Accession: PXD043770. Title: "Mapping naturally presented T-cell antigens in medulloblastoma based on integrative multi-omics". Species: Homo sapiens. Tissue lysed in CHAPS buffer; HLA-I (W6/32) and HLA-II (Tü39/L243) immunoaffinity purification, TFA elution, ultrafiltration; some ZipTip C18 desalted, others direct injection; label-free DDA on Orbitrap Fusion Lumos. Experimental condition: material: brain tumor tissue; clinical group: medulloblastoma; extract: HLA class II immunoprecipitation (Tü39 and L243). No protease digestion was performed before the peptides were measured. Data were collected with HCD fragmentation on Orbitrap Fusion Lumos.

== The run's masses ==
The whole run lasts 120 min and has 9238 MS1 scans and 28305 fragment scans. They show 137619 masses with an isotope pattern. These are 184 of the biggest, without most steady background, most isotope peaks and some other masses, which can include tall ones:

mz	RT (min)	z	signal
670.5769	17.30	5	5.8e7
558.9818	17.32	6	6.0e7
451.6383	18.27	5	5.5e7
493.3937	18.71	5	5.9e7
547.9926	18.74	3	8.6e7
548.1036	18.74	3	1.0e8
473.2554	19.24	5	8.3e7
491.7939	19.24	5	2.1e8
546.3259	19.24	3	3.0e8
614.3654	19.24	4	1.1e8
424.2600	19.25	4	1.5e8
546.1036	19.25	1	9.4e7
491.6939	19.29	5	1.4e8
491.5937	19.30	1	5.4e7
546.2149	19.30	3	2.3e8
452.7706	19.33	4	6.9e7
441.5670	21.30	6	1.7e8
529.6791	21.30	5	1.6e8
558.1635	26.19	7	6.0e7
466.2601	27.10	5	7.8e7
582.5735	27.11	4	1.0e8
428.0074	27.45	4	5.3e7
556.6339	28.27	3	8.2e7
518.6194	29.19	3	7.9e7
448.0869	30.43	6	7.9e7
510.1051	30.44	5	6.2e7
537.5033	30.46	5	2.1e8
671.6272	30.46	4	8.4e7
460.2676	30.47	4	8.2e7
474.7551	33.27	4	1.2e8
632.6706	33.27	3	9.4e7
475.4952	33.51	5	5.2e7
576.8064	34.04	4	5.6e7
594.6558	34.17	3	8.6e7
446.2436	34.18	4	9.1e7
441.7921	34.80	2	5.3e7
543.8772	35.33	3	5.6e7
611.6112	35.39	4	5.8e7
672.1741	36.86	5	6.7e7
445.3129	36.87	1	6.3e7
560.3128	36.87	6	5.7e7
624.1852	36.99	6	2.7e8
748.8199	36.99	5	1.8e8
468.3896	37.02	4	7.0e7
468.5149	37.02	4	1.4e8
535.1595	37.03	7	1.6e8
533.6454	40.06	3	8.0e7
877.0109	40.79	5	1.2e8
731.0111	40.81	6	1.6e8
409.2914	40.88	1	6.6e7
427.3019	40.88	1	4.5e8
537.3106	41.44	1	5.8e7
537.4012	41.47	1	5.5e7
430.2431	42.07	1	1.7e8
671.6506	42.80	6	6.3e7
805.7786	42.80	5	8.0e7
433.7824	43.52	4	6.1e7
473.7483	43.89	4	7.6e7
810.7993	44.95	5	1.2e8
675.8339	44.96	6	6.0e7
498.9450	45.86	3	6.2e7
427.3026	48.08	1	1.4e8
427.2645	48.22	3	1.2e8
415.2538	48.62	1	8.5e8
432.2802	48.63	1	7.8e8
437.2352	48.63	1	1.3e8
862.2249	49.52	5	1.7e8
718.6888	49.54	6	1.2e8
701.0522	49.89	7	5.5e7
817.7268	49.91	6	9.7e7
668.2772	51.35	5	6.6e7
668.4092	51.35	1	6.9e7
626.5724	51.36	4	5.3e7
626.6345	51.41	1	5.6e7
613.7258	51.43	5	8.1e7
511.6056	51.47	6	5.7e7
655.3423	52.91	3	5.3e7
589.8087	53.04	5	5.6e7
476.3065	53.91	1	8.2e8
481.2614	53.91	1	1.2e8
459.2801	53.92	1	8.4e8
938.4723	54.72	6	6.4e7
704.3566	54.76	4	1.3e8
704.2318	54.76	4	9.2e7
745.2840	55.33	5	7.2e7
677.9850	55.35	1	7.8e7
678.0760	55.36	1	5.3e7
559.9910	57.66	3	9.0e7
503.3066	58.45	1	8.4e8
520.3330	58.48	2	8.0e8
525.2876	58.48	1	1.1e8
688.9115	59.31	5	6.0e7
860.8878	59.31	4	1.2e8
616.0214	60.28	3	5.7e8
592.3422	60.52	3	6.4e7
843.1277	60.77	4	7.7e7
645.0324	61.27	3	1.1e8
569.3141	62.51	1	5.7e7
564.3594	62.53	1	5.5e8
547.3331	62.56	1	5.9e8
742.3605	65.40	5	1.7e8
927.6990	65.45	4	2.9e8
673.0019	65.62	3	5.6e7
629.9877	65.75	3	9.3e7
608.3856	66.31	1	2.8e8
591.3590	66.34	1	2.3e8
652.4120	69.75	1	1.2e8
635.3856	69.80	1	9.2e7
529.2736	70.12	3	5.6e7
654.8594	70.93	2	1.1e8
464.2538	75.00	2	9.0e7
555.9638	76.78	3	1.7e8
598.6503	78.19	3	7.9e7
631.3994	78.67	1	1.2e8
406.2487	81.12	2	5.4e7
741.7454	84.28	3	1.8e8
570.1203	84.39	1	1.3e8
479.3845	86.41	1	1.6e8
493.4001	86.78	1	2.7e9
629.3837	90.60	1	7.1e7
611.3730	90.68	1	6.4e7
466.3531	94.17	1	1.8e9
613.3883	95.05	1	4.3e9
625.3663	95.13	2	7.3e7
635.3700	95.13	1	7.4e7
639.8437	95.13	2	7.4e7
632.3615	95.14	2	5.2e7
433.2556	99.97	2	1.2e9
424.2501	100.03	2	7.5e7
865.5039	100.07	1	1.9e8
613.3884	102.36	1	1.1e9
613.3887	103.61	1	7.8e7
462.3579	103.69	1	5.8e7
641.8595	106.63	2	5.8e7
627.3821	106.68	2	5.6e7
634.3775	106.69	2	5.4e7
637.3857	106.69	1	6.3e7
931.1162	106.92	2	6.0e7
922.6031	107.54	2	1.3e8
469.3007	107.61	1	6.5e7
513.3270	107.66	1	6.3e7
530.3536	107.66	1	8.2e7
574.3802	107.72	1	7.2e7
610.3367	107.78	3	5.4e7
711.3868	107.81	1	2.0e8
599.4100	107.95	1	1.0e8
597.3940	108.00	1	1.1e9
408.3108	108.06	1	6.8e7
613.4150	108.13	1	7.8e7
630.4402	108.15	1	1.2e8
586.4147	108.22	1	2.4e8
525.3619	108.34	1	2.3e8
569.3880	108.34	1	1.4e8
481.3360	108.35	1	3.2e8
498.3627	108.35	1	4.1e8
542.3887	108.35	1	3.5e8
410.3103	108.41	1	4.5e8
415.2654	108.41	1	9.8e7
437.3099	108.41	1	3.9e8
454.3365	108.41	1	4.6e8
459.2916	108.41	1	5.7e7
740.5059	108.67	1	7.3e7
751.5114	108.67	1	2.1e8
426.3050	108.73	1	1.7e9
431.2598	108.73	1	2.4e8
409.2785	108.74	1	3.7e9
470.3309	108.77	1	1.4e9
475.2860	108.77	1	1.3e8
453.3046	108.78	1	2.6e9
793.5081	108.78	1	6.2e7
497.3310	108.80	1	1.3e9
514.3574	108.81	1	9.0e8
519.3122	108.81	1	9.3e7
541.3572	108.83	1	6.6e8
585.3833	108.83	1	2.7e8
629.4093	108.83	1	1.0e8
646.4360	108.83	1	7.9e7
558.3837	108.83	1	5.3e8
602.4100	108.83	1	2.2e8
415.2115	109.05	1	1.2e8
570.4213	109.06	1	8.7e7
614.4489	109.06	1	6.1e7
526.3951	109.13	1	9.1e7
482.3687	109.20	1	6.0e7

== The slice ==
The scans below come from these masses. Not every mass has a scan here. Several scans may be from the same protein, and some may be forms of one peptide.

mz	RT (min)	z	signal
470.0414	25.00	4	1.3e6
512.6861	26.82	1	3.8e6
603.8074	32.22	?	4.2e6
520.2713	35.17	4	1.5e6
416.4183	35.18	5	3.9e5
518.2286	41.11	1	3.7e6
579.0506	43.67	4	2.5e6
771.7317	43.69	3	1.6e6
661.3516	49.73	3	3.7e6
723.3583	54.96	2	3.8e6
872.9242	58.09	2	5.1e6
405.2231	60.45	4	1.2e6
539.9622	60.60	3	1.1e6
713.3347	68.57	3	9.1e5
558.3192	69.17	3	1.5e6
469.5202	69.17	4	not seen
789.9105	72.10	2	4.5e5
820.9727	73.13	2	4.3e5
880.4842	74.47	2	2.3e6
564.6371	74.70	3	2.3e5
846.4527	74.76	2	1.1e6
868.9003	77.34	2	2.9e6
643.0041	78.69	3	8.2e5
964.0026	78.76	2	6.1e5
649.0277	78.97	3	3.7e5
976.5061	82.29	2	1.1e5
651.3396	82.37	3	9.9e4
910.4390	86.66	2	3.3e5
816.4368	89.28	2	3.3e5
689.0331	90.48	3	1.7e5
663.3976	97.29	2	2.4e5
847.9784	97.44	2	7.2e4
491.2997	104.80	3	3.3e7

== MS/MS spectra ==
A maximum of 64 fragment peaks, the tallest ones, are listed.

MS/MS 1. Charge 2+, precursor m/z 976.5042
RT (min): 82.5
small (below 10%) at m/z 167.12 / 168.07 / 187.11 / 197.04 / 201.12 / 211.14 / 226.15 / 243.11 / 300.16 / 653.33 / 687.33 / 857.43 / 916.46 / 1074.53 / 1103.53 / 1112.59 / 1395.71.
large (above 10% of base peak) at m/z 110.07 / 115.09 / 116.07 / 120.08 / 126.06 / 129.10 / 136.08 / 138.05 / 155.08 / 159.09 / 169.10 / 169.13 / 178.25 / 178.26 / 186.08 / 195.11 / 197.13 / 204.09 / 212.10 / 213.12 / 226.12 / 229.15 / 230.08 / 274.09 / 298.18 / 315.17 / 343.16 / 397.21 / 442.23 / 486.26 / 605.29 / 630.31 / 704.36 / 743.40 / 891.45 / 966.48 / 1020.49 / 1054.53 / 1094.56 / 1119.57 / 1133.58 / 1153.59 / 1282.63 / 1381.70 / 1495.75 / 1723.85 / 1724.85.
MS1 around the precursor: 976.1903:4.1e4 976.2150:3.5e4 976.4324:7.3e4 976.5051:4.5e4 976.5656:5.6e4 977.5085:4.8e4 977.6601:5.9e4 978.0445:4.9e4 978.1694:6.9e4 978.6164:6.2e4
Interpretation: DNLVYVYNLGTKDVEIP (99%)
Ion assignments: y1 116.07 | y2 229.15 | b2 230.08 | b3 343.16 | b4 442.23 | b5 605.29 | b6 704.36 | b9 1094.56 | b13 1495.75 | b15 1723.85 | y2-H2O 211.14 | b6-NH3 687.33 | a3 315.17 | Imm-Y 136.08 | b15 13C 1724.85

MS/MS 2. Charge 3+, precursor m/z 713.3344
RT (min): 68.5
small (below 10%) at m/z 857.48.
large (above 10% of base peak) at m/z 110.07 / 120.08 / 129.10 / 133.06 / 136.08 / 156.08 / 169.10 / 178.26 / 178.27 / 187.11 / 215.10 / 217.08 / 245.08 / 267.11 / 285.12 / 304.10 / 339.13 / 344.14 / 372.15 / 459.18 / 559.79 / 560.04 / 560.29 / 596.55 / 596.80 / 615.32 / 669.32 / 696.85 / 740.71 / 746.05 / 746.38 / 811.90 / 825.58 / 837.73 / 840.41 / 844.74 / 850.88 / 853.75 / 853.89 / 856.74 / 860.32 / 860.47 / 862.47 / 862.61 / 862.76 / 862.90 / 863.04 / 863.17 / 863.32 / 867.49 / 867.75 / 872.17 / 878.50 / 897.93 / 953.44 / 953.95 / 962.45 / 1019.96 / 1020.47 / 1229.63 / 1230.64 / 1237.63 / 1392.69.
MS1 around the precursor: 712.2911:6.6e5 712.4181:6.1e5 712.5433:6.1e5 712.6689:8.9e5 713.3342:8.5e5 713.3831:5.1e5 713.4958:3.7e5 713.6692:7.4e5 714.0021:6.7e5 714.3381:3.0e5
Interpretation: VDEDGMVYAVRSFPLSSEH (99%)
Ion assignments: y1 156.08 | y2 285.12 | y3 372.15 | y4 459.18 | y6 669.32 | y11 1229.63 | y11^2 615.32 | y12 1392.69 | y12^2 696.85 | y13^2 746.38 | y14^2 811.90 | y16^2 897.93 | y17^2 962.45 | y18^2 1019.96 | b2 215.10 | b3 344.14 | b15^2 840.41 | y2-H2O 267.11 | y17-H2O^2 953.44 | a2 187.11 | int SE 217.08 | int DE 245.08 | int DGM 304.10 | Imm-H 110.07 | Imm-F 120.08 | Imm-Y 136.08 | y17-H2O^2 13C 953.95 | y18^2 13C 1020.47 | y11 13C 1230.64

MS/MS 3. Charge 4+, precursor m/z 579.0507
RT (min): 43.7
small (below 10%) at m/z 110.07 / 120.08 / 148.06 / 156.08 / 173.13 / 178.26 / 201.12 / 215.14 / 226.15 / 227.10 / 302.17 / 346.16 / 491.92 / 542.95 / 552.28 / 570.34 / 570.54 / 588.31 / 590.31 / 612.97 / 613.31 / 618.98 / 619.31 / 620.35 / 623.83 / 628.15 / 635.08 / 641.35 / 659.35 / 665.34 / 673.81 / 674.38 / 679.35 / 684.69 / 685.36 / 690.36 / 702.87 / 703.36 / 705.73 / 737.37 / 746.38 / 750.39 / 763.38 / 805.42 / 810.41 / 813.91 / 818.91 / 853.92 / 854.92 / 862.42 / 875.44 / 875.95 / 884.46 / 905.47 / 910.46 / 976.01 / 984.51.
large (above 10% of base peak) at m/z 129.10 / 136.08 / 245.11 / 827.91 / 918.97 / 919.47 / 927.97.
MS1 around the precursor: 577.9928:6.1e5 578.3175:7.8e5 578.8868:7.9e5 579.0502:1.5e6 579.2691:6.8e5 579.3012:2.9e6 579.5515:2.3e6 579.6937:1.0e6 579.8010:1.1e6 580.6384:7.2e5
Interpretation: KPSKQSNNKYAASSYLSLTPE (99%)
Ion assignments: y1 148.06 | y2 245.11 | y3 346.16 | b2 226.15 | b8 884.46 | b10^2 588.31 | b11^2 623.83 | b13^2 702.87 | b14^2 746.38 | b15^2 827.91 | b15^3 552.28 | b17^2 927.97 | b17^3 618.98 | b18^2 984.51 | b19^3 690.36 | y2-H2O 227.10 | y6-H2O 641.35 | y14-H2O^2 763.38 | b14-H2O^2 737.37 | b15-H2O^2 818.91 | b16-H2O^2 875.44 | b16-NH3^2 875.95 | b17-H2O^2 918.97 | b17-NH3^2 919.47 | int LS-CO 173.13 | int LS 201.12 | int LT 215.14 | int SLT 302.17 | Imm-Y 136.08 | b17^3 13C 619.31 | b13^2 13C 703.36

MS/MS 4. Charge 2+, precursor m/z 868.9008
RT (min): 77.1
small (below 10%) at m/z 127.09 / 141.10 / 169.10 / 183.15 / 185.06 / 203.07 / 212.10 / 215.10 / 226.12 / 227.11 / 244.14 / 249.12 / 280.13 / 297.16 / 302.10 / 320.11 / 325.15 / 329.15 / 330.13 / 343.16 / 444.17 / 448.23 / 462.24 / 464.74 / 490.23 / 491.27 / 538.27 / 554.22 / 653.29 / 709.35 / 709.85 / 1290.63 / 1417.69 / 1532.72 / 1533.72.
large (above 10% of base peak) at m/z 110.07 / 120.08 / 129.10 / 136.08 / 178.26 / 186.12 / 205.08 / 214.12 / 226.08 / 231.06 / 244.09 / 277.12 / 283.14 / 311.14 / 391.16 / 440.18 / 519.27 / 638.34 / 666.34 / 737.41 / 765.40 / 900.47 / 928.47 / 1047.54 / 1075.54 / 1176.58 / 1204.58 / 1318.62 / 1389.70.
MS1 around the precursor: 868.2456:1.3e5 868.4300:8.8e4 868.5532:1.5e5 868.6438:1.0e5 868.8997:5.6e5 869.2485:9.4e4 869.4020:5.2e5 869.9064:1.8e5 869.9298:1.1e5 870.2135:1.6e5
Interpretation: SRGFAFVYFENVDDA (99%)
Ion assignments: y2 205.08 | y3 320.11 | b2 244.14 | b4 448.23 | b5 519.27 | b6 666.34 | b7 765.40 | b8 928.47 | b8^2 464.74 | b9 1075.54 | b9^2 538.27 | b10 1204.58 | b11 1318.62 | b12 1417.69 | b12^2 709.35 | b13 1532.72 | y3-H2O 302.10 | b2-NH3 227.11 | a5 491.27 | a6 638.34 | a7 737.41 | a8 900.47 | a9 1047.54 | a10 1176.58 | a11 1290.63 | a12 1389.70 | int NV-CO 186.12 | int DD-CO 203.07 | int NV 214.12 | int VD 215.10 | int EN-H2O 226.08 | int DD 231.06 | int EN 244.09 | int FE-CO 249.12 | int FE 277.12 | int YF-CO 283.14 | int YF 311.14 | int ENV-H2O 325.15 | int NVD 329.15 | int VDD 330.13 | int ENV 343.16 | int FEN 391.16 | int YFE 440.18 | int NVDD 444.17 | int FENV 490.23 | int YFEN 554.22 | Imm-F 120.08 | Imm-Y 136.08 | b12^2 13C 709.85 | b13 13C 1533.72

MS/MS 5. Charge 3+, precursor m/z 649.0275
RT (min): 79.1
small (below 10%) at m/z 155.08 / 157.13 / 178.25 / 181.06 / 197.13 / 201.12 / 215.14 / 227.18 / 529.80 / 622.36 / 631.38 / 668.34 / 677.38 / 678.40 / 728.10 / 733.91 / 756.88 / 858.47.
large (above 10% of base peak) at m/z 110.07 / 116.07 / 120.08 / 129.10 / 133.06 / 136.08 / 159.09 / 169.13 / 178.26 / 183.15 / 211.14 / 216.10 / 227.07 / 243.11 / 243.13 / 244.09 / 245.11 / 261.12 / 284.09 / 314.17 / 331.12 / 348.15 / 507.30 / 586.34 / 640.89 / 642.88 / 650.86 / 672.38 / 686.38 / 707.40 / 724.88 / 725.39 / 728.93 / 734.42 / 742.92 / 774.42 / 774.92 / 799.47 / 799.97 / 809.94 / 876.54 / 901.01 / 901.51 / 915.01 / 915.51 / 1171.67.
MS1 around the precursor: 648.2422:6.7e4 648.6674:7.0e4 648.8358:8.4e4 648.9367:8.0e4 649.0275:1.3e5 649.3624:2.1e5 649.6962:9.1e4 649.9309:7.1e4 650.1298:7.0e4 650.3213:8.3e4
Interpretation: LPVKKFESEILEAISQN (99%)
Ion assignments: y1 133.06 | y2 261.12 | y3 348.15 | b2 211.14 | b9^2 529.80 | b10 1171.67 | b10^2 586.34 | b11^2 642.88 | b12^2 707.40 | b13^2 742.92 | b14^2 799.47 | y2-H2O 243.11 | y2-NH3 244.09 | y3-NH3 331.12 | b13-H2O^2 733.91 | a2 183.15 | int LEA 314.17 | Imm-F 120.08 | b13-H2O^2 13C 734.42 | b14^2 13C 799.97

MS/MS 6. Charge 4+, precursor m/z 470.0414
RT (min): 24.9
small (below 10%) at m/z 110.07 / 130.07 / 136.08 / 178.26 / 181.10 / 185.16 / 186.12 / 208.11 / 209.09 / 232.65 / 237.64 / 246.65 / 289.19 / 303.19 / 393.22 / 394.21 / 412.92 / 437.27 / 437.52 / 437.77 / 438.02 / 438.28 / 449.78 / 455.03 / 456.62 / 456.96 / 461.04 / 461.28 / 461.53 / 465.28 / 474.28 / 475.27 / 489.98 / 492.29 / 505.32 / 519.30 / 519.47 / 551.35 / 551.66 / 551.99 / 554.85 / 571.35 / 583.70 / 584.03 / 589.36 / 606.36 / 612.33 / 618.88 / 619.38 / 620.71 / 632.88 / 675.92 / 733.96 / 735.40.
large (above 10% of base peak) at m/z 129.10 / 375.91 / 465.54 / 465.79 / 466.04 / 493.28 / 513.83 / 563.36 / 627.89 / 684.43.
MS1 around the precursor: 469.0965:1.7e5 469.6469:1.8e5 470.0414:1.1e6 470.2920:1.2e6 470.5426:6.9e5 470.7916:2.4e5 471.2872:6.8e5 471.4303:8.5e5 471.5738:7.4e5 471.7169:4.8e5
Interpretation: QPGKVIEVKAKRRTGPL (99%)
Ion assignments: y8^2 449.78 | y9^2 513.83 | y10^2 563.36 | y10^3 375.91 | y11^2 627.89 | y12^2 684.43 | y12^3 456.62 | y13^2 733.96 | y15^3 551.35 | y16^3 583.70 | y16^4 438.02 | y9-NH3^2 505.32 | y10-NH3^2 554.85 | y11-H2O^2 618.88 | y11-NH3^2 619.38 | y12-NH3^2 675.92 | b2-H2O 208.11 | b2-NH3 209.09 | b4-H2O 393.22 | b4-NH3 394.21 | b5-H2O 492.29 | b5-NH3 493.28 | b5-H2O^2 246.65 | b6-NH3 606.36 | b6-H2O^2 303.19 | b7-NH3 735.40 | parent-H2O^4 465.54 | parent-NH3^4 465.79 | int GK 186.12 | y16^4 13C 438.28 | y12^3 13C 456.96 | parent-NH3^4 13C 466.04 | y16^3 13C 584.03

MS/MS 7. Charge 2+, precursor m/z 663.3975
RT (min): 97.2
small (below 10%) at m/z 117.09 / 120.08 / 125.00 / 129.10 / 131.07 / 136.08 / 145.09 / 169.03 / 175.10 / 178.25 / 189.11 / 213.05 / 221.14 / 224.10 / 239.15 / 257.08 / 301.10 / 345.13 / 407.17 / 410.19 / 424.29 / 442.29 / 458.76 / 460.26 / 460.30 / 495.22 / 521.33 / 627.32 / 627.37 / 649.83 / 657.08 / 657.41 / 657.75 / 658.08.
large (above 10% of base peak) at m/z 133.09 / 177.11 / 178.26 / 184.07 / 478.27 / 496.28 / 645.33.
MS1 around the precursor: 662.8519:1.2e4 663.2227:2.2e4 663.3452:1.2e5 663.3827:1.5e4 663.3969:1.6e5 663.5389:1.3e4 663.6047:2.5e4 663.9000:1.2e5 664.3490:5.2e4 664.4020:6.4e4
Interpretation: no confident match

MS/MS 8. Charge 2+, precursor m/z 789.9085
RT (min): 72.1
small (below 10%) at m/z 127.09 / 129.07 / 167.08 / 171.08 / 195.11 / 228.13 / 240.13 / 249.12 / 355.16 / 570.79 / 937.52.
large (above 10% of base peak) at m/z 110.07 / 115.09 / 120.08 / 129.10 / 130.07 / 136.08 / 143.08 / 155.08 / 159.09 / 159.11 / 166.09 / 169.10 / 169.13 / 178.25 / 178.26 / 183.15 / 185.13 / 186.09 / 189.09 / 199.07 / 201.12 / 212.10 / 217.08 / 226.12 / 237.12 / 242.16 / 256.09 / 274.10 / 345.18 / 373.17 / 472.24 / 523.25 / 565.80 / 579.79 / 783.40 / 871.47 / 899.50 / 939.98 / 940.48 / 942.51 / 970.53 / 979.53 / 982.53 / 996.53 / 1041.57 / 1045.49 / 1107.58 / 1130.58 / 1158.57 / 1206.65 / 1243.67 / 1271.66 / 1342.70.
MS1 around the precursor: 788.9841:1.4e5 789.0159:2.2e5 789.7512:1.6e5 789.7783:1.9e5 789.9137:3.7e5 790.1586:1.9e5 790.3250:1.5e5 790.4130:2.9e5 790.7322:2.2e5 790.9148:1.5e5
Interpretation: DTGVVQSDRSLIAAF (99%)
Ion assignments: y1 166.09 | y2 237.12 | y9 979.53 | y10 1107.58 | y11 1206.65 | b2 217.08 | b3 274.10 | b4 373.17 | b5 472.24 | b10 1045.49 | b10^2 523.25 | b11 1158.57 | b11^2 579.79 | b12 1271.66 | b13 1342.70 | b2-H2O 199.07 | b3-H2O 256.09 | b4-H2O 355.16 | b11-H2O^2 570.79 | a2 189.09 | a4 345.18 | a11 1130.58 | a12 1243.67 | int AA-CO 115.09 | int AA 143.08 | int IA 185.13 | int SL 201.12 | int VQ 228.13 | Imm-F 120.08

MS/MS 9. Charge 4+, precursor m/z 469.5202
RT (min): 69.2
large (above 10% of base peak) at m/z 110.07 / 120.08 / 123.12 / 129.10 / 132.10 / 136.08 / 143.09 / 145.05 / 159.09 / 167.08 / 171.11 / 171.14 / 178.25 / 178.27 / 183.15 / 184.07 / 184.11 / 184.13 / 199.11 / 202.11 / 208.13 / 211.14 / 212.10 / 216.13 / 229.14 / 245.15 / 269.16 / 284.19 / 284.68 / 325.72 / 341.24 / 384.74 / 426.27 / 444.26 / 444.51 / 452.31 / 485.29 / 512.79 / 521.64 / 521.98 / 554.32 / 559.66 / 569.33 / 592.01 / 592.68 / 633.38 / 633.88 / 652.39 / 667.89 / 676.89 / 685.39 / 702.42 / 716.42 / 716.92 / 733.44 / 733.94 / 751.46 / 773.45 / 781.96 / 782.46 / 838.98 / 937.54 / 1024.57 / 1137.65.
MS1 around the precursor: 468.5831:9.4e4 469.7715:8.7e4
Interpretation: TPNPLSKISWVNRLHL (99%)
Ion assignments: y1 132.10 | y2 269.16 | y5 652.39 | y6 751.46 | y7 937.54 | y8 1024.57 | y8^2 512.79 | y9 1137.65 | y9^2 569.33 | y10^2 633.38 | y11^2 676.89 | y12^2 733.44 | y13^2 781.96 | y13^3 521.64 | y14^2 838.98 | y14^3 559.66 | y15^3 592.01 | y15^4 444.26 | b2 199.11 | y11-H2O^2 667.89 | y13-NH3^2 773.45 | a2 171.11 | Imm-H 110.07 | Imm-W 159.09 | y15^4 13C 444.51 | y13^3 13C 521.98 | y12^2 13C 733.94 | y13^2 13C 782.46

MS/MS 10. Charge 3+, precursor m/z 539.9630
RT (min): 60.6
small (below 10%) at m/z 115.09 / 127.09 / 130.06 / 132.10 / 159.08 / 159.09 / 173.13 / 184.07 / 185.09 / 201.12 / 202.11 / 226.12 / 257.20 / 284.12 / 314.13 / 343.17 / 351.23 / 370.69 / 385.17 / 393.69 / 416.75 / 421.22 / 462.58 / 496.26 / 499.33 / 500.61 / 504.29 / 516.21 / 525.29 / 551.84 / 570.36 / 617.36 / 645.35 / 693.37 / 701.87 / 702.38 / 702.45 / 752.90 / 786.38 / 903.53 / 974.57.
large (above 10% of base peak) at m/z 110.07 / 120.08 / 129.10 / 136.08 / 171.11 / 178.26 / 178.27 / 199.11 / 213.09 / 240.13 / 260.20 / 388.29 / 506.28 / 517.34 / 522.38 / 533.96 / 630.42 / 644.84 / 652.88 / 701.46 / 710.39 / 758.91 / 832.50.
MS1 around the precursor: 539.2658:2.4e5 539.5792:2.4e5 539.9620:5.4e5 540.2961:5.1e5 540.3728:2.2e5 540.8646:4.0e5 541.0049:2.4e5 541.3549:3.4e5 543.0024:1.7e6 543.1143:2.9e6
Interpretation: TPDAMKAAMALEKKL (99%)
Ion assignments: y1 132.10 | y2 260.20 | y3 388.29 | y4 517.34 | y5 630.42 | y6 701.46 | y6^2 351.23 | y7 832.50 | y7^2 416.75 | y8 903.53 | y9 974.57 | y10^2 551.84 | y11^2 617.36 | y12^2 652.88 | y13^2 710.39 | y14^2 758.91 | y14^3 506.28 | b2 199.11 | b3 314.13 | b4 385.17 | b5 516.21 | b8 786.38 | b8^2 393.69 | y4-H2O 499.33 | y13-NH3^2 701.87 | a2 171.11 | parent-H2O^3 533.96 | int PDA 284.12 | y13-NH3^2 13C 702.38

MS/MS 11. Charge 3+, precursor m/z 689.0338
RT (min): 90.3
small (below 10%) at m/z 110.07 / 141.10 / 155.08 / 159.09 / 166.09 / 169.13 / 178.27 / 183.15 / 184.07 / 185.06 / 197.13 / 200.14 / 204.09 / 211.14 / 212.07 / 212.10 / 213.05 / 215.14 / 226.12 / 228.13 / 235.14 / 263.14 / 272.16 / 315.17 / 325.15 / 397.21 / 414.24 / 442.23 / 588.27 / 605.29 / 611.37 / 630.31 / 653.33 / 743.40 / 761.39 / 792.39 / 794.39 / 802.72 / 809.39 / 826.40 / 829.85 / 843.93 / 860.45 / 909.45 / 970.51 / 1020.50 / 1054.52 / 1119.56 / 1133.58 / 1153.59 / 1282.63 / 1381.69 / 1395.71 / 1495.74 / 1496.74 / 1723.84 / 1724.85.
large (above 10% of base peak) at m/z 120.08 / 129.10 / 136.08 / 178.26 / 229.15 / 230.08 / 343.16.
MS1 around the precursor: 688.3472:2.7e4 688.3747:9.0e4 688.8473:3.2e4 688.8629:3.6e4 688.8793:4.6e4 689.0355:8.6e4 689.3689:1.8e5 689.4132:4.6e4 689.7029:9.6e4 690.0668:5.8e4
Against scan 1, the neutral mass is about 113.09 Da heavier. Recurring here: scan 1's b2, b3, b4, b5, b13 and b15. Shifted by that mass: scan 1's y1 to 229.15 (y2 here).
Interpretation: DNLVYVYNLGTKDVEIPL (90%)
Ion assignments: y2 229.15 | b2 230.08 | b3 343.16 | b4 442.23 | b5 605.29 | b13 1495.74 | b15 1723.84 | y2-H2O 211.14 | b2-H2O 212.07 | b2-NH3 213.05 | b3-H2O 325.15 | b5-NH3 588.27 | a3 315.17 | a4 414.24 | int NL-CO 200.14 | int NL 228.13 | int VY-CO 235.14 | int VY 263.14 | int LGT 272.16 | Imm-Y 136.08 | b13 13C 1496.74 | b15 13C 1724.85

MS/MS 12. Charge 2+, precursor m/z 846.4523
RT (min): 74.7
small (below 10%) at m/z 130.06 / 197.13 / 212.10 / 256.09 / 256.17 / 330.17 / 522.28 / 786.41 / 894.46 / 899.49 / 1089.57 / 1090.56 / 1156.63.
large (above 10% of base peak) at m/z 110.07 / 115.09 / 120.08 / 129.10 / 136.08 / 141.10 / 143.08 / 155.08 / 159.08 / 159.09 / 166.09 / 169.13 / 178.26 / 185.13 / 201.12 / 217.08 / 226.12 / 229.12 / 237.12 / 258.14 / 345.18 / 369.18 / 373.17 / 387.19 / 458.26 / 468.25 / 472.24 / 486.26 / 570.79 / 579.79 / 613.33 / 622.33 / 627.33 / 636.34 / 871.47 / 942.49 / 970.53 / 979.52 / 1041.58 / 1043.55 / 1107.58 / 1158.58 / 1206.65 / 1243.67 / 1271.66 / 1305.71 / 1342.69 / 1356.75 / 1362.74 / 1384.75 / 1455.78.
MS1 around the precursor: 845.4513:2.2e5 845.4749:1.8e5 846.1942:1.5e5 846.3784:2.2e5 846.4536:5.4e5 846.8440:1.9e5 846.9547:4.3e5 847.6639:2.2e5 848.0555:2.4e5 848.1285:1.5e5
Compared with scan 8, this peptide measures about 113.09 Da heavier. The peaks in common include scan 8's y1, y2, y9, y10 and y11. Moved by the same mass, divided by the ion's charge: scan 8's b2 to 330.17 (b3 here), b3 to 387.19 (b4 here), b4 to 486.26 (b5 here), b10 to 1158.58 (b11 here), b10^2 to 579.79 (b11^2 here).
Interpretation: LDTGVVQSDRSLIAAF (99%)
Ion assignments: y1 166.09 | y2 237.12 | y9 979.52 | y10 1107.58 | y11 1206.65 | y12 1305.71 | y13 1362.74 | b2 229.12 | b3 330.17 | b4 387.19 | b5 486.26 | b11 1158.58 | b11^2 579.79 | b12 1271.66 | b12^2 636.34 | b13 1384.75 | b14 1455.78 | y10-H2O 1089.57 | y10-NH3 1090.56 | b4-H2O 369.18 | b5-H2O 468.25 | b11-H2O^2 570.79 | b12-H2O^2 627.33 | a2 201.12 | a5 458.26 | a12 1243.67 | a13 1356.75 | int AA-CO 115.09 | int AA 143.08 | int TG 159.08 | int IA 185.13 | int DT 217.08 | int GVV 256.17 | int TGV 258.14 | int DTGV 373.17 | Imm-F 120.08

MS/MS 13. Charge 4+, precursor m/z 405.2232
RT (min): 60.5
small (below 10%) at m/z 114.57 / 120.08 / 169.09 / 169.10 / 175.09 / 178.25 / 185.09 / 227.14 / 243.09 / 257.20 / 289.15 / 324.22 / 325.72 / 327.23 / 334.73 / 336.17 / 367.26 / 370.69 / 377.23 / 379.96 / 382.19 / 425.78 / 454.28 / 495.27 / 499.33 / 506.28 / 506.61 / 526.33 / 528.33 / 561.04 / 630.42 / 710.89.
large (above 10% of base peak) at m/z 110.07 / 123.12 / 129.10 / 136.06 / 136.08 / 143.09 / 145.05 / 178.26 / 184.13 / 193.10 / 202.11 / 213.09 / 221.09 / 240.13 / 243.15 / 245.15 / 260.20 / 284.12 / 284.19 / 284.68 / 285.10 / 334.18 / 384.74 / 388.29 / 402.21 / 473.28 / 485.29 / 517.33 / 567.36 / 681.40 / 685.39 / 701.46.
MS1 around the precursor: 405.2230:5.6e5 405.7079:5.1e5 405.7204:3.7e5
Same neutral mass as scan 10, at another charge and at about the same time. The peaks in common include that scan's y2, y3, y4, y5, y6 and y14^3.
Interpretation: TPDAMKAAMALEKKL (90%)
Ion assignments: y2 260.20 | y3 388.29 | y4 517.33 | y5 630.42 | y6 701.46 | y14^3 506.28 | y14^4 379.96 | y4-H2O 499.33 | y14^3 13C 506.61

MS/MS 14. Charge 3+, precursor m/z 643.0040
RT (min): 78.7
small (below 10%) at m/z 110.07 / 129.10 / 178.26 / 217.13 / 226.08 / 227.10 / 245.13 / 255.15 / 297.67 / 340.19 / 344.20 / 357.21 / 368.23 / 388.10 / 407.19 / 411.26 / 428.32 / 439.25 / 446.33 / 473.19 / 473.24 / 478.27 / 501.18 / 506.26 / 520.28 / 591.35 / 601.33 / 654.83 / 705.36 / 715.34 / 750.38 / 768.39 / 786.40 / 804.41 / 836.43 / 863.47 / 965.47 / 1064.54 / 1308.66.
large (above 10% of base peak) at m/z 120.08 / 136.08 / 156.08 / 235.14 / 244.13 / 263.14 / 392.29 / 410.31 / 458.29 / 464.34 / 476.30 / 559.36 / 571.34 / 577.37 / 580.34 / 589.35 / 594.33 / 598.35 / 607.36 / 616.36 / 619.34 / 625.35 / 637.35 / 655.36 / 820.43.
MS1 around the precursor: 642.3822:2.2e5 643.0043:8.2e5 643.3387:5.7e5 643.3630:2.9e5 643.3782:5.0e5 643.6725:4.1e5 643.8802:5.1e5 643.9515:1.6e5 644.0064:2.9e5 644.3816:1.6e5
Interpretation: YVSGVLPFVENQPELVH (99%)
Ion assignments: y1 156.08 | y2 255.15 | y3 368.23 | y5 594.33 | y5^2 297.67 | y7 836.43 | y8 965.47 | y9 1064.54 | y11 1308.66 | y11^2 654.83 | b2 263.14 | b4 407.19 | b5 506.26 | b6 619.34 | b8 863.47 | y6-NH3 705.36 | b2-H2O 245.13 | b6-H2O 601.33 | a2 235.14 | a5 478.27 | a6 591.35 | int VSG 244.13 | int PEL 340.19 | int PFV 344.20 | int SGVL 357.21 | int PELV 439.25 | int PFVE 473.24 | int PFVENQ 715.34 | Imm-H 110.07 | Imm-F 120.08 | Imm-Y 136.08

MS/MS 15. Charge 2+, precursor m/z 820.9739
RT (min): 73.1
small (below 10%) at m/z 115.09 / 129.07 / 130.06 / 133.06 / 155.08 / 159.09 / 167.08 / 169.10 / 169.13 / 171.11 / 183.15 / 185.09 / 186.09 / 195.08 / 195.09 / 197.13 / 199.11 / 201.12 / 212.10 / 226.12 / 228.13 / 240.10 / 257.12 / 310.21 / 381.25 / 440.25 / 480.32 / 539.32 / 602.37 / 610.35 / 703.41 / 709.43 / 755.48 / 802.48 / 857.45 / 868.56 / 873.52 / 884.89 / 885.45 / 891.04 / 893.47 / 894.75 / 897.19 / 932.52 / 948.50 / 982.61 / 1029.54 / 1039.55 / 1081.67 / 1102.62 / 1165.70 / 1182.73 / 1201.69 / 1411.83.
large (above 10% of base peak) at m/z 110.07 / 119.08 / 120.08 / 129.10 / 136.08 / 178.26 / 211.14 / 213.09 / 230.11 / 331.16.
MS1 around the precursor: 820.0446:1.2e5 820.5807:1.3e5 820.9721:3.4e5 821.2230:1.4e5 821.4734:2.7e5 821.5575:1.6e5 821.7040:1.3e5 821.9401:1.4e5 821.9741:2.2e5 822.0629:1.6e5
Interpretation: TQPLVAVKFLNVTPN (99%)
Ion assignments: y1 133.06 | y3 331.16 | y8 932.52 | y10 1102.62 | y11 1201.69 | b2 230.11 | b4 440.25 | b5 539.32 | b6 610.35 | b13 1411.83 | b2-H2O 212.10 | b2-NH3 213.09 | int PLV 310.21 | int PLVA 381.25 | int PLVAV 480.32 | Imm-F 120.08

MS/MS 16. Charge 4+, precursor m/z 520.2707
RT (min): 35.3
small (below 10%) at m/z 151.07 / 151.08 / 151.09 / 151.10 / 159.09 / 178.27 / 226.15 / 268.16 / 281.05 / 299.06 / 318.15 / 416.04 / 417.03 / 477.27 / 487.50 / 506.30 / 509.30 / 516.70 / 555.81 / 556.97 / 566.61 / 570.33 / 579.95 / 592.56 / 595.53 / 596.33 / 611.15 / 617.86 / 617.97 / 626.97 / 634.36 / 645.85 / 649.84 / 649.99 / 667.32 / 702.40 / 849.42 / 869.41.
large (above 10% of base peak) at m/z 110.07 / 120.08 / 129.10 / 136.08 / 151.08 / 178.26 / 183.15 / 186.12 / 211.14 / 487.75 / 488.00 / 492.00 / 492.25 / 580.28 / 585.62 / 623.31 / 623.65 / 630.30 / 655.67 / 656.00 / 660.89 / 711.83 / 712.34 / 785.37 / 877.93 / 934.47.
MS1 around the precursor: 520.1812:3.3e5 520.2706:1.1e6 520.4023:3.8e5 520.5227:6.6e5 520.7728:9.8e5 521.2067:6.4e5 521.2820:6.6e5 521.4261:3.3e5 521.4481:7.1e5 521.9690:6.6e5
Interpretation: IPLGKFYNNRAHSNYRAG (99%)
Ion assignments: y5 580.28 | y6 667.32 | y11^2 630.30 | y12^2 711.83 | y13^2 785.37 | y14^2 849.42 | y14^3 566.61 | y15^2 877.93 | y15^3 585.62 | y16^2 934.47 | y16^3 623.31 | y17^3 655.67 | y17^4 492.00 | b2 211.14 | y15-NH3^2 869.41 | a2 183.15 | int PLG 268.16 | Imm-H 110.07 | Imm-F 120.08 | Imm-Y 136.08 | y17^4 13C 492.25 | y16^3 13C 623.65 | y17^3 13C 656.00 | y12^2 13C 712.34

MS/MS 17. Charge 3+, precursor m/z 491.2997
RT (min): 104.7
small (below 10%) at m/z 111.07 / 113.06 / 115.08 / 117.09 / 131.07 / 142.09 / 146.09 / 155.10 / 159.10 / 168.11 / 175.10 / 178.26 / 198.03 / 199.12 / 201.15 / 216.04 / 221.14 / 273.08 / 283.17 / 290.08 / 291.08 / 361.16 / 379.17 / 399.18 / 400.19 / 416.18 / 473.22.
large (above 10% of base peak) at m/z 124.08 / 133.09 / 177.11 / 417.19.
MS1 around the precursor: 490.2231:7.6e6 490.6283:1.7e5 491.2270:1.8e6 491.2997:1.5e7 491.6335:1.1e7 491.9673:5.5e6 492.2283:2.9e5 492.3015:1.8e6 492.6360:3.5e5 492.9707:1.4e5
Interpretation: unknown

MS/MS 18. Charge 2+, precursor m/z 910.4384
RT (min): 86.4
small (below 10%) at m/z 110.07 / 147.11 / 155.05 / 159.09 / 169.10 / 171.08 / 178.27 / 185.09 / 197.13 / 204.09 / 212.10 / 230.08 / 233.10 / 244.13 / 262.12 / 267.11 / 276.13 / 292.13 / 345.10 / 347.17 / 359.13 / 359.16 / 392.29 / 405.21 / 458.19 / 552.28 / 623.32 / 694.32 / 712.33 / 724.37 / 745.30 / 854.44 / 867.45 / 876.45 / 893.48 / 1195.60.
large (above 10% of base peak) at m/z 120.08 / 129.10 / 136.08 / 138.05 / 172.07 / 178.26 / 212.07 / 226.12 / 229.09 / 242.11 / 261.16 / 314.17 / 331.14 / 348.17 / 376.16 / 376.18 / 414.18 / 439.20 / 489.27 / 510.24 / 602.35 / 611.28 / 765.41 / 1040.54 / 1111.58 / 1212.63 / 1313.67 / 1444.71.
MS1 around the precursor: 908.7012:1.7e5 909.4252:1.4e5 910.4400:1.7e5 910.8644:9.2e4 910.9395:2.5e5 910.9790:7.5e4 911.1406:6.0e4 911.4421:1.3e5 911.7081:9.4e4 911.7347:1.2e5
Interpretation: NGGFMTTAFQYIIDNK (99%)
Ion assignments: y1 147.11 | y2 261.16 | y3 376.18 | y4 489.27 | y5 602.35 | y6 765.41 | y7 893.48 | y8 1040.54 | y9 1111.58 | y10 1212.63 | y11 1313.67 | b2 172.07 | b3 229.09 | b4 376.16 | y1-H2O 129.10 | y2-NH3 244.13 | y3-NH3 359.16 | y7-NH3 876.45 | y10-NH3 1195.60 | b2-NH3 155.05 | b3-NH3 212.07 | b4-NH3 359.13 | a4 348.17 | int DN 230.08 | int MT 233.10 | int GGF 262.12 | int FQ 276.13 | int QY 292.13 | int AFQ 347.17 | int QYI 405.21 | int FQY 439.20 | int AFQY 510.24 | int FQYI 552.28 | Imm-F 120.08 | Imm-Y 136.08

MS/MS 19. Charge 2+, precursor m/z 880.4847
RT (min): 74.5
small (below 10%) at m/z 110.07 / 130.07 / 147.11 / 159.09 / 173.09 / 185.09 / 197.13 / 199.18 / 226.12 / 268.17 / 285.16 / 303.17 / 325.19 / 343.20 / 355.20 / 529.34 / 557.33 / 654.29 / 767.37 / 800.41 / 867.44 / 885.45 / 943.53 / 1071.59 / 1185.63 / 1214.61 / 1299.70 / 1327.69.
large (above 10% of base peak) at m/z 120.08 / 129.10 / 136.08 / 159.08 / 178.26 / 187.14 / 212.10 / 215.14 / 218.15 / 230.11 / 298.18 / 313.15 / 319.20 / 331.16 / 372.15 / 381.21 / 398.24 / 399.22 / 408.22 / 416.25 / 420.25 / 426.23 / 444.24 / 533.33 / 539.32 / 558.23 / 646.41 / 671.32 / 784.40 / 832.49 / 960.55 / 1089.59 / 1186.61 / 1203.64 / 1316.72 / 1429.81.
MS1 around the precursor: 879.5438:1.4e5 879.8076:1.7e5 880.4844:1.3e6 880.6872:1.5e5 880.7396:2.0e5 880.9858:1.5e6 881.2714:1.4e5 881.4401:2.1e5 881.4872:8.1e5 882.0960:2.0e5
Interpretation: TGATLINEQWLLTTAK (99%)
Ion assignments: y1 147.11 | y2 218.15 | y3 319.20 | y4 420.25 | y5 533.33 | y6 646.41 | y7 832.49 | y8 960.55 | y9 1089.59 | y10 1203.64 | y11 1316.72 | y12 1429.81 | b2 159.08 | b3 230.11 | b4 331.16 | b5 444.24 | b6 557.33 | b8 800.41 | y1-H2O 129.10 | y8-NH3 943.53 | y9-H2O 1071.59 | y10-H2O 1185.63 | y10-NH3 1186.61 | y11-NH3 1299.70 | b3-H2O 212.10 | b4-H2O 313.15 | b5-H2O 426.23 | b6-H2O 539.32 | a4 303.17 | a5 416.25 | a6 529.34 | int AT 173.09 | int TL-CO 187.14 | int TL-H2O 197.13 | int TL 215.14 | int GATL 343.20 | int NEQ 372.15 | int NEQW 558.23 | Imm-W 159.09

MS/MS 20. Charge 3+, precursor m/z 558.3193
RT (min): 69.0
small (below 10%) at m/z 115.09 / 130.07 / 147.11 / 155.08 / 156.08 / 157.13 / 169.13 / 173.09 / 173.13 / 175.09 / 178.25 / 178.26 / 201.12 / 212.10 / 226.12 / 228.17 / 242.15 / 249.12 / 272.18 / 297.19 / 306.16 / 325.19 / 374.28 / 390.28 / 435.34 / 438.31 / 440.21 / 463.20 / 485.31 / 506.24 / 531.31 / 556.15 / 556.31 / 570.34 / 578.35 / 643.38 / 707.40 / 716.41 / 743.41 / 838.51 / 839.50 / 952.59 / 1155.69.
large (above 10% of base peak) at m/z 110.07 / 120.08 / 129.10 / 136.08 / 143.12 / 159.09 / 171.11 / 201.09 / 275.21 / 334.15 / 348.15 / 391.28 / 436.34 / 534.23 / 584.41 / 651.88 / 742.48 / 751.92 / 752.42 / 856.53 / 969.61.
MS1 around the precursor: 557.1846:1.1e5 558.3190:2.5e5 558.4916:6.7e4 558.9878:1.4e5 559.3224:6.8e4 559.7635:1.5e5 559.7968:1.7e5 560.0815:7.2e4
Interpretation: GIAEFWINGTPLVKK (99%)
Ion assignments: y1 147.11 | y2 275.21 | y3 374.28 | y5 584.41 | y7 742.48 | y8 856.53 | y9 969.61 | y9^2 485.31 | y10 1155.69 | y10^2 578.35 | y11^2 651.88 | y12^2 716.41 | y13^2 751.92 | b2 171.11 | b3 242.15 | y1-H2O 129.10 | y8-H2O 838.51 | y8-NH3 839.50 | y9-NH3 952.59 | y11-NH3^2 643.38 | y12-H2O^2 707.40 | y13-NH3^2 743.41 | a2 143.12 | int AE-CO 173.09 | int AE 201.09 | int VK 228.17 | int FW-CO 306.16 | int FW 334.15 | int AEF 348.15 | int PLVK 438.31 | int EFW 463.20 | int AEFW 534.23 | Imm-F 120.08 | Imm-W 159.09 | y13^2 13C 752.42

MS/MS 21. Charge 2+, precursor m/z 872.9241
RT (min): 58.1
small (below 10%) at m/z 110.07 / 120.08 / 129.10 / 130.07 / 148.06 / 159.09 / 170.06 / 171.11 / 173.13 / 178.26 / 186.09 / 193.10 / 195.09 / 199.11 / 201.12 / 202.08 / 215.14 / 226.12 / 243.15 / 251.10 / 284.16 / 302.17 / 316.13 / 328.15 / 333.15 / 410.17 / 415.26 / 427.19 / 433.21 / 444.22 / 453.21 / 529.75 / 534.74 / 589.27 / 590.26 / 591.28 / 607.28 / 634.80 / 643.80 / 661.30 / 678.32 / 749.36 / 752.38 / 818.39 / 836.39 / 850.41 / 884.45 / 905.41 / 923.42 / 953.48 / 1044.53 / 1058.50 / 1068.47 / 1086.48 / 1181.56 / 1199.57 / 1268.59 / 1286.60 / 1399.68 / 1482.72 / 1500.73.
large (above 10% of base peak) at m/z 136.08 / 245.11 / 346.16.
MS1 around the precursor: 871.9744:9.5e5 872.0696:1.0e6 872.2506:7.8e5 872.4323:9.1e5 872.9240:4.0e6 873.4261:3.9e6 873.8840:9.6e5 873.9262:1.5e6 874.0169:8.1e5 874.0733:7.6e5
Against scan 3, the neutral mass is about 568.34 Da lighter. Shared peaks include that scan's y1, y2 and y3. Shifted by that mass, divided by the ion's charge: that scan's b8 to 316.13 (b3 here), b17^2 to 643.80 (b12^2 here).
Interpretation: SNNKYAASSYLSLTPE (99%)
Ion assignments: y1 148.06 | y2 245.11 | y3 346.16 | b2 202.08 | b3 316.13 | b4 444.22 | b5 607.28 | b6 678.32 | b7 749.36 | b8 836.39 | b9 923.42 | b10 1086.48 | b11 1199.57 | b12 1286.60 | b12^2 643.80 | b13 1399.68 | b14 1500.73 | y3-H2O 328.15 | b4-NH3 427.19 | b5-H2O 589.27 | b5-NH3 590.26 | b6-NH3 661.30 | b9-H2O 905.41 | b9-H2O^2 453.21 | b10-H2O 1068.47 | b10-H2O^2 534.74 | b11-H2O 1181.56 | b11-H2O^2 591.28 | b12-H2O 1268.59 | b12-H2O^2 634.80 | b14-H2O 1482.72 | int TP-CO 171.11 | int LS-CO 173.13 | int TP 199.11 | int LS 201.12 | int LT 215.14 | int NK 243.15 | int SY 251.10 | int SLT-H2O 284.16 | int SLT 302.17 | int LSLT 415.26 | Imm-Y 136.08

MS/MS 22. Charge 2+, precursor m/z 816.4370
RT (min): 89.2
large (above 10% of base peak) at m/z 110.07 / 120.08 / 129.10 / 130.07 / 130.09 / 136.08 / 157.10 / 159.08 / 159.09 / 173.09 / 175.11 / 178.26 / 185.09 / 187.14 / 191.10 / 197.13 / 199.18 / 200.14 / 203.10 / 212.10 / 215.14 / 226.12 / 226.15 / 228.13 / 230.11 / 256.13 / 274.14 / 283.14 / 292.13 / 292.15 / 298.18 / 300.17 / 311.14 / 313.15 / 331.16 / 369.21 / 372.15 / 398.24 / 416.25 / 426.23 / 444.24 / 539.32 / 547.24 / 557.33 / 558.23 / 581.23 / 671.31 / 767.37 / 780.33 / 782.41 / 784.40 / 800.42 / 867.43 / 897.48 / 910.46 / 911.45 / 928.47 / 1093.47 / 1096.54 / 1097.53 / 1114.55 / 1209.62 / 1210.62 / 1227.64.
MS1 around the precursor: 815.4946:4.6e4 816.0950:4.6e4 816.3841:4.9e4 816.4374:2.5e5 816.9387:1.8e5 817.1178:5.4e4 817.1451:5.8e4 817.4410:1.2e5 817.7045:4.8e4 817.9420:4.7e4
Against scan 19, the neutral mass is about 128.10 Da lighter. The peaks in common include scan 19's b2, b3, b4, b5, b6 and b8. Moved by the same mass: scan 19's y3 to 191.10 (y2 here), y4 to 292.15 (y3 here).
Interpretation: TGATLINEQWLLTTA (99%)
Ion assignments: y2 191.10 | y3 292.15 | b2 159.08 | b3 230.11 | b4 331.16 | b5 444.24 | b6 557.33 | b8 800.42 | b9 928.47 | b10 1114.55 | b11 1227.64 | y2-H2O 173.09 | y3-H2O 274.14 | b3-H2O 212.10 | b4-H2O 313.15 | b5-H2O 426.23 | b6-H2O 539.32 | b8-H2O 782.41 | b9-H2O 910.46 | b9-NH3 911.45 | b10-H2O 1096.54 | b10-NH3 1097.53 | b11-H2O 1209.62 | a5 416.25 | int TT-CO 175.11 | int TT-H2O 185.09 | int TL-CO 187.14 | int TL-H2O 197.13 | int IN-CO 200.14 | int TT 203.10 | int TL 215.14 | int IN 228.13 | int WL 300.17 | int NEQ 372.15 | int NEQW 558.23 | Imm-W 159.09 | b11-H2O 13C 1210.62

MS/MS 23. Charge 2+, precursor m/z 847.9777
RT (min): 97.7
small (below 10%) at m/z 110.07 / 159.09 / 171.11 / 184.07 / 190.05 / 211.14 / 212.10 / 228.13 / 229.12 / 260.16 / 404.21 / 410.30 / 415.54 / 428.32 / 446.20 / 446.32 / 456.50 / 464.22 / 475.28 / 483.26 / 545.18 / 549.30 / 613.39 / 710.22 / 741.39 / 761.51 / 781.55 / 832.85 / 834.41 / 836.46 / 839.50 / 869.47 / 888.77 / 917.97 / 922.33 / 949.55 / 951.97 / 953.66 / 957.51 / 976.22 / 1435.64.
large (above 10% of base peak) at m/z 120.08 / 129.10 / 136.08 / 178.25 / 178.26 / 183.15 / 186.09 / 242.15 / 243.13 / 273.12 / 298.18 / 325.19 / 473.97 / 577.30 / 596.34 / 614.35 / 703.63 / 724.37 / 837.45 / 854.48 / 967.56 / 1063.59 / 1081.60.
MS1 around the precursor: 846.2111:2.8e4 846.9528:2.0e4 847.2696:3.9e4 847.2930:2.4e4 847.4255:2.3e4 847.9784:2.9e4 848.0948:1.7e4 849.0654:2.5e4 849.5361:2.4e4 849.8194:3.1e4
Interpretation: QPPTGIFIINPISGQL (90%)
Ion assignments: y2 260.16 | y4 404.21 | y6 614.35 | b7 741.39 | b8 854.48 | b9 967.56 | b10 1081.60 | y2-H2O 242.15 | y2-NH3 243.13 | y6-H2O 596.34 | b5-NH3 464.22 | b6-NH3 577.30 | b7-NH3 724.37 | b8-H2O 836.46 | b8-NH3 837.45 | b9-H2O 949.55 | b10-H2O 1063.59 | int SGQ 273.12 | int PIS 298.18 | int INP 325.19 | int PISGQ 483.26 | Imm-F 120.08

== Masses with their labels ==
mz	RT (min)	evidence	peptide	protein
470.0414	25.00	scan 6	QPGKVIEVKAKRRTGPL	C11orf54
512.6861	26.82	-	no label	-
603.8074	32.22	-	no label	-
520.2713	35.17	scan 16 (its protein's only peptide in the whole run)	IPLGKFYNNRAHSNYRAG	CEMIP (rests on one peptide)
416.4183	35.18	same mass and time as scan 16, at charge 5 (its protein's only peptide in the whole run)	IPLGKFYNNRAHSNYRAG	CEMIP (rests on one peptide)
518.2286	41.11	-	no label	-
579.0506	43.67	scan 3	KPSKQSNNKYAASSYLSLTPE	Immunoglobulin lambda-1 light chain (P0DOX8) (or a close relative)
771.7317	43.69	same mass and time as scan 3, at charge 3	KPSKQSNNKYAASSYLSLTPE	Immunoglobulin lambda-1 light chain (P0DOX8) (or a close relative)
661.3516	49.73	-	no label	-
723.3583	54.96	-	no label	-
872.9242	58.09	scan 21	SNNKYAASSYLSLTPE	Immunoglobulin lambda-1 light chain (P0DOX8) (or a close relative)
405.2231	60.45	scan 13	TPDAMKAAMALEKKL	FTL
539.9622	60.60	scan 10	TPDAMKAAMALEKKL	FTL
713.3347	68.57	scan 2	VDEDGMVYAVRSFPLSSEH	CDH2
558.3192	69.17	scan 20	GIAEFWINGTPLVKK	APCS
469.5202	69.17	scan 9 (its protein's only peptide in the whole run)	TPNPLSKISWVNRLHL	ARHGEF10L (rests on one peptide)
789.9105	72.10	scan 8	DTGVVQSDRSLIAAF	MEGF8
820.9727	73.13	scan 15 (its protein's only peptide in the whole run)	TQPLVAVKFLNVTPN	ATP1B2 (rests on one peptide)
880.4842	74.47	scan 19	TGATLINEQWLLTTAK	HP (or a close relative)
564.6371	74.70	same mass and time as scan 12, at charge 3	LDTGVVQSDRSLIAAF	MEGF8
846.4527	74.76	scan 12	LDTGVVQSDRSLIAAF	MEGF8
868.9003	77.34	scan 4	SRGFAFVYFENVDDA	TRA2B
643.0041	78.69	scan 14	YVSGVLPFVENQPELVH	ANKRD46
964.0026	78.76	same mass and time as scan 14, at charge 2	YVSGVLPFVENQPELVH	ANKRD46
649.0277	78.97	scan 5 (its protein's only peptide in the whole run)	LPVKKFESEILEAISQN	DHX9 (rests on one peptide)
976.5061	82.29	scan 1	DNLVYVYNLGTKDVEIP	LAMA4
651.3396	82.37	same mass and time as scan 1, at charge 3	DNLVYVYNLGTKDVEIP	LAMA4
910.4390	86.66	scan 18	NGGFMTTAFQYIIDNK	CTSS
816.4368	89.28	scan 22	TGATLINEQWLLTTA	HP (or a close relative)
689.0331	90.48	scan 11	DNLVYVYNLGTKDVEIPL	LAMA4
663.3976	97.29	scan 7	no label	-
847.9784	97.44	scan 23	QPPTGIFIINPISGQL	CDH2
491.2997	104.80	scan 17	probably a PEG-type polymer or detergent, one of a series with steps of C2H4O	-

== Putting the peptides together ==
- Scans 1 and 11: 2 peptides of Laminin subunit alpha-4 (LAMA4, Q16363). These scans cover residues 902-919 of its 1823 residues.
- Scans 2 and 23: 2 peptides of Cadherin-2 (CDH2, P19022). These scans cover residues 81-99 and 204-219 of its 906 residues.
- Scans 3 and 21: 2 peptides of Immunoglobulin lambda-1 light chain (P0DOX8). These scans cover residues 167-187 of its 216 residues. Each could also come from a close relative.
- Scans 8 and 12: 2 peptides of Multiple epidermal growth factor-like domains protein 8 (MEGF8, Q7Z7M0). These scans cover residues 1351-1366 of its 2845 residues.
- Scans 19 and 22: 2 peptides of Haptoglobin (HP, P00738). These scans cover residues 187-202 of its 406 residues. Each could also come from a close relative.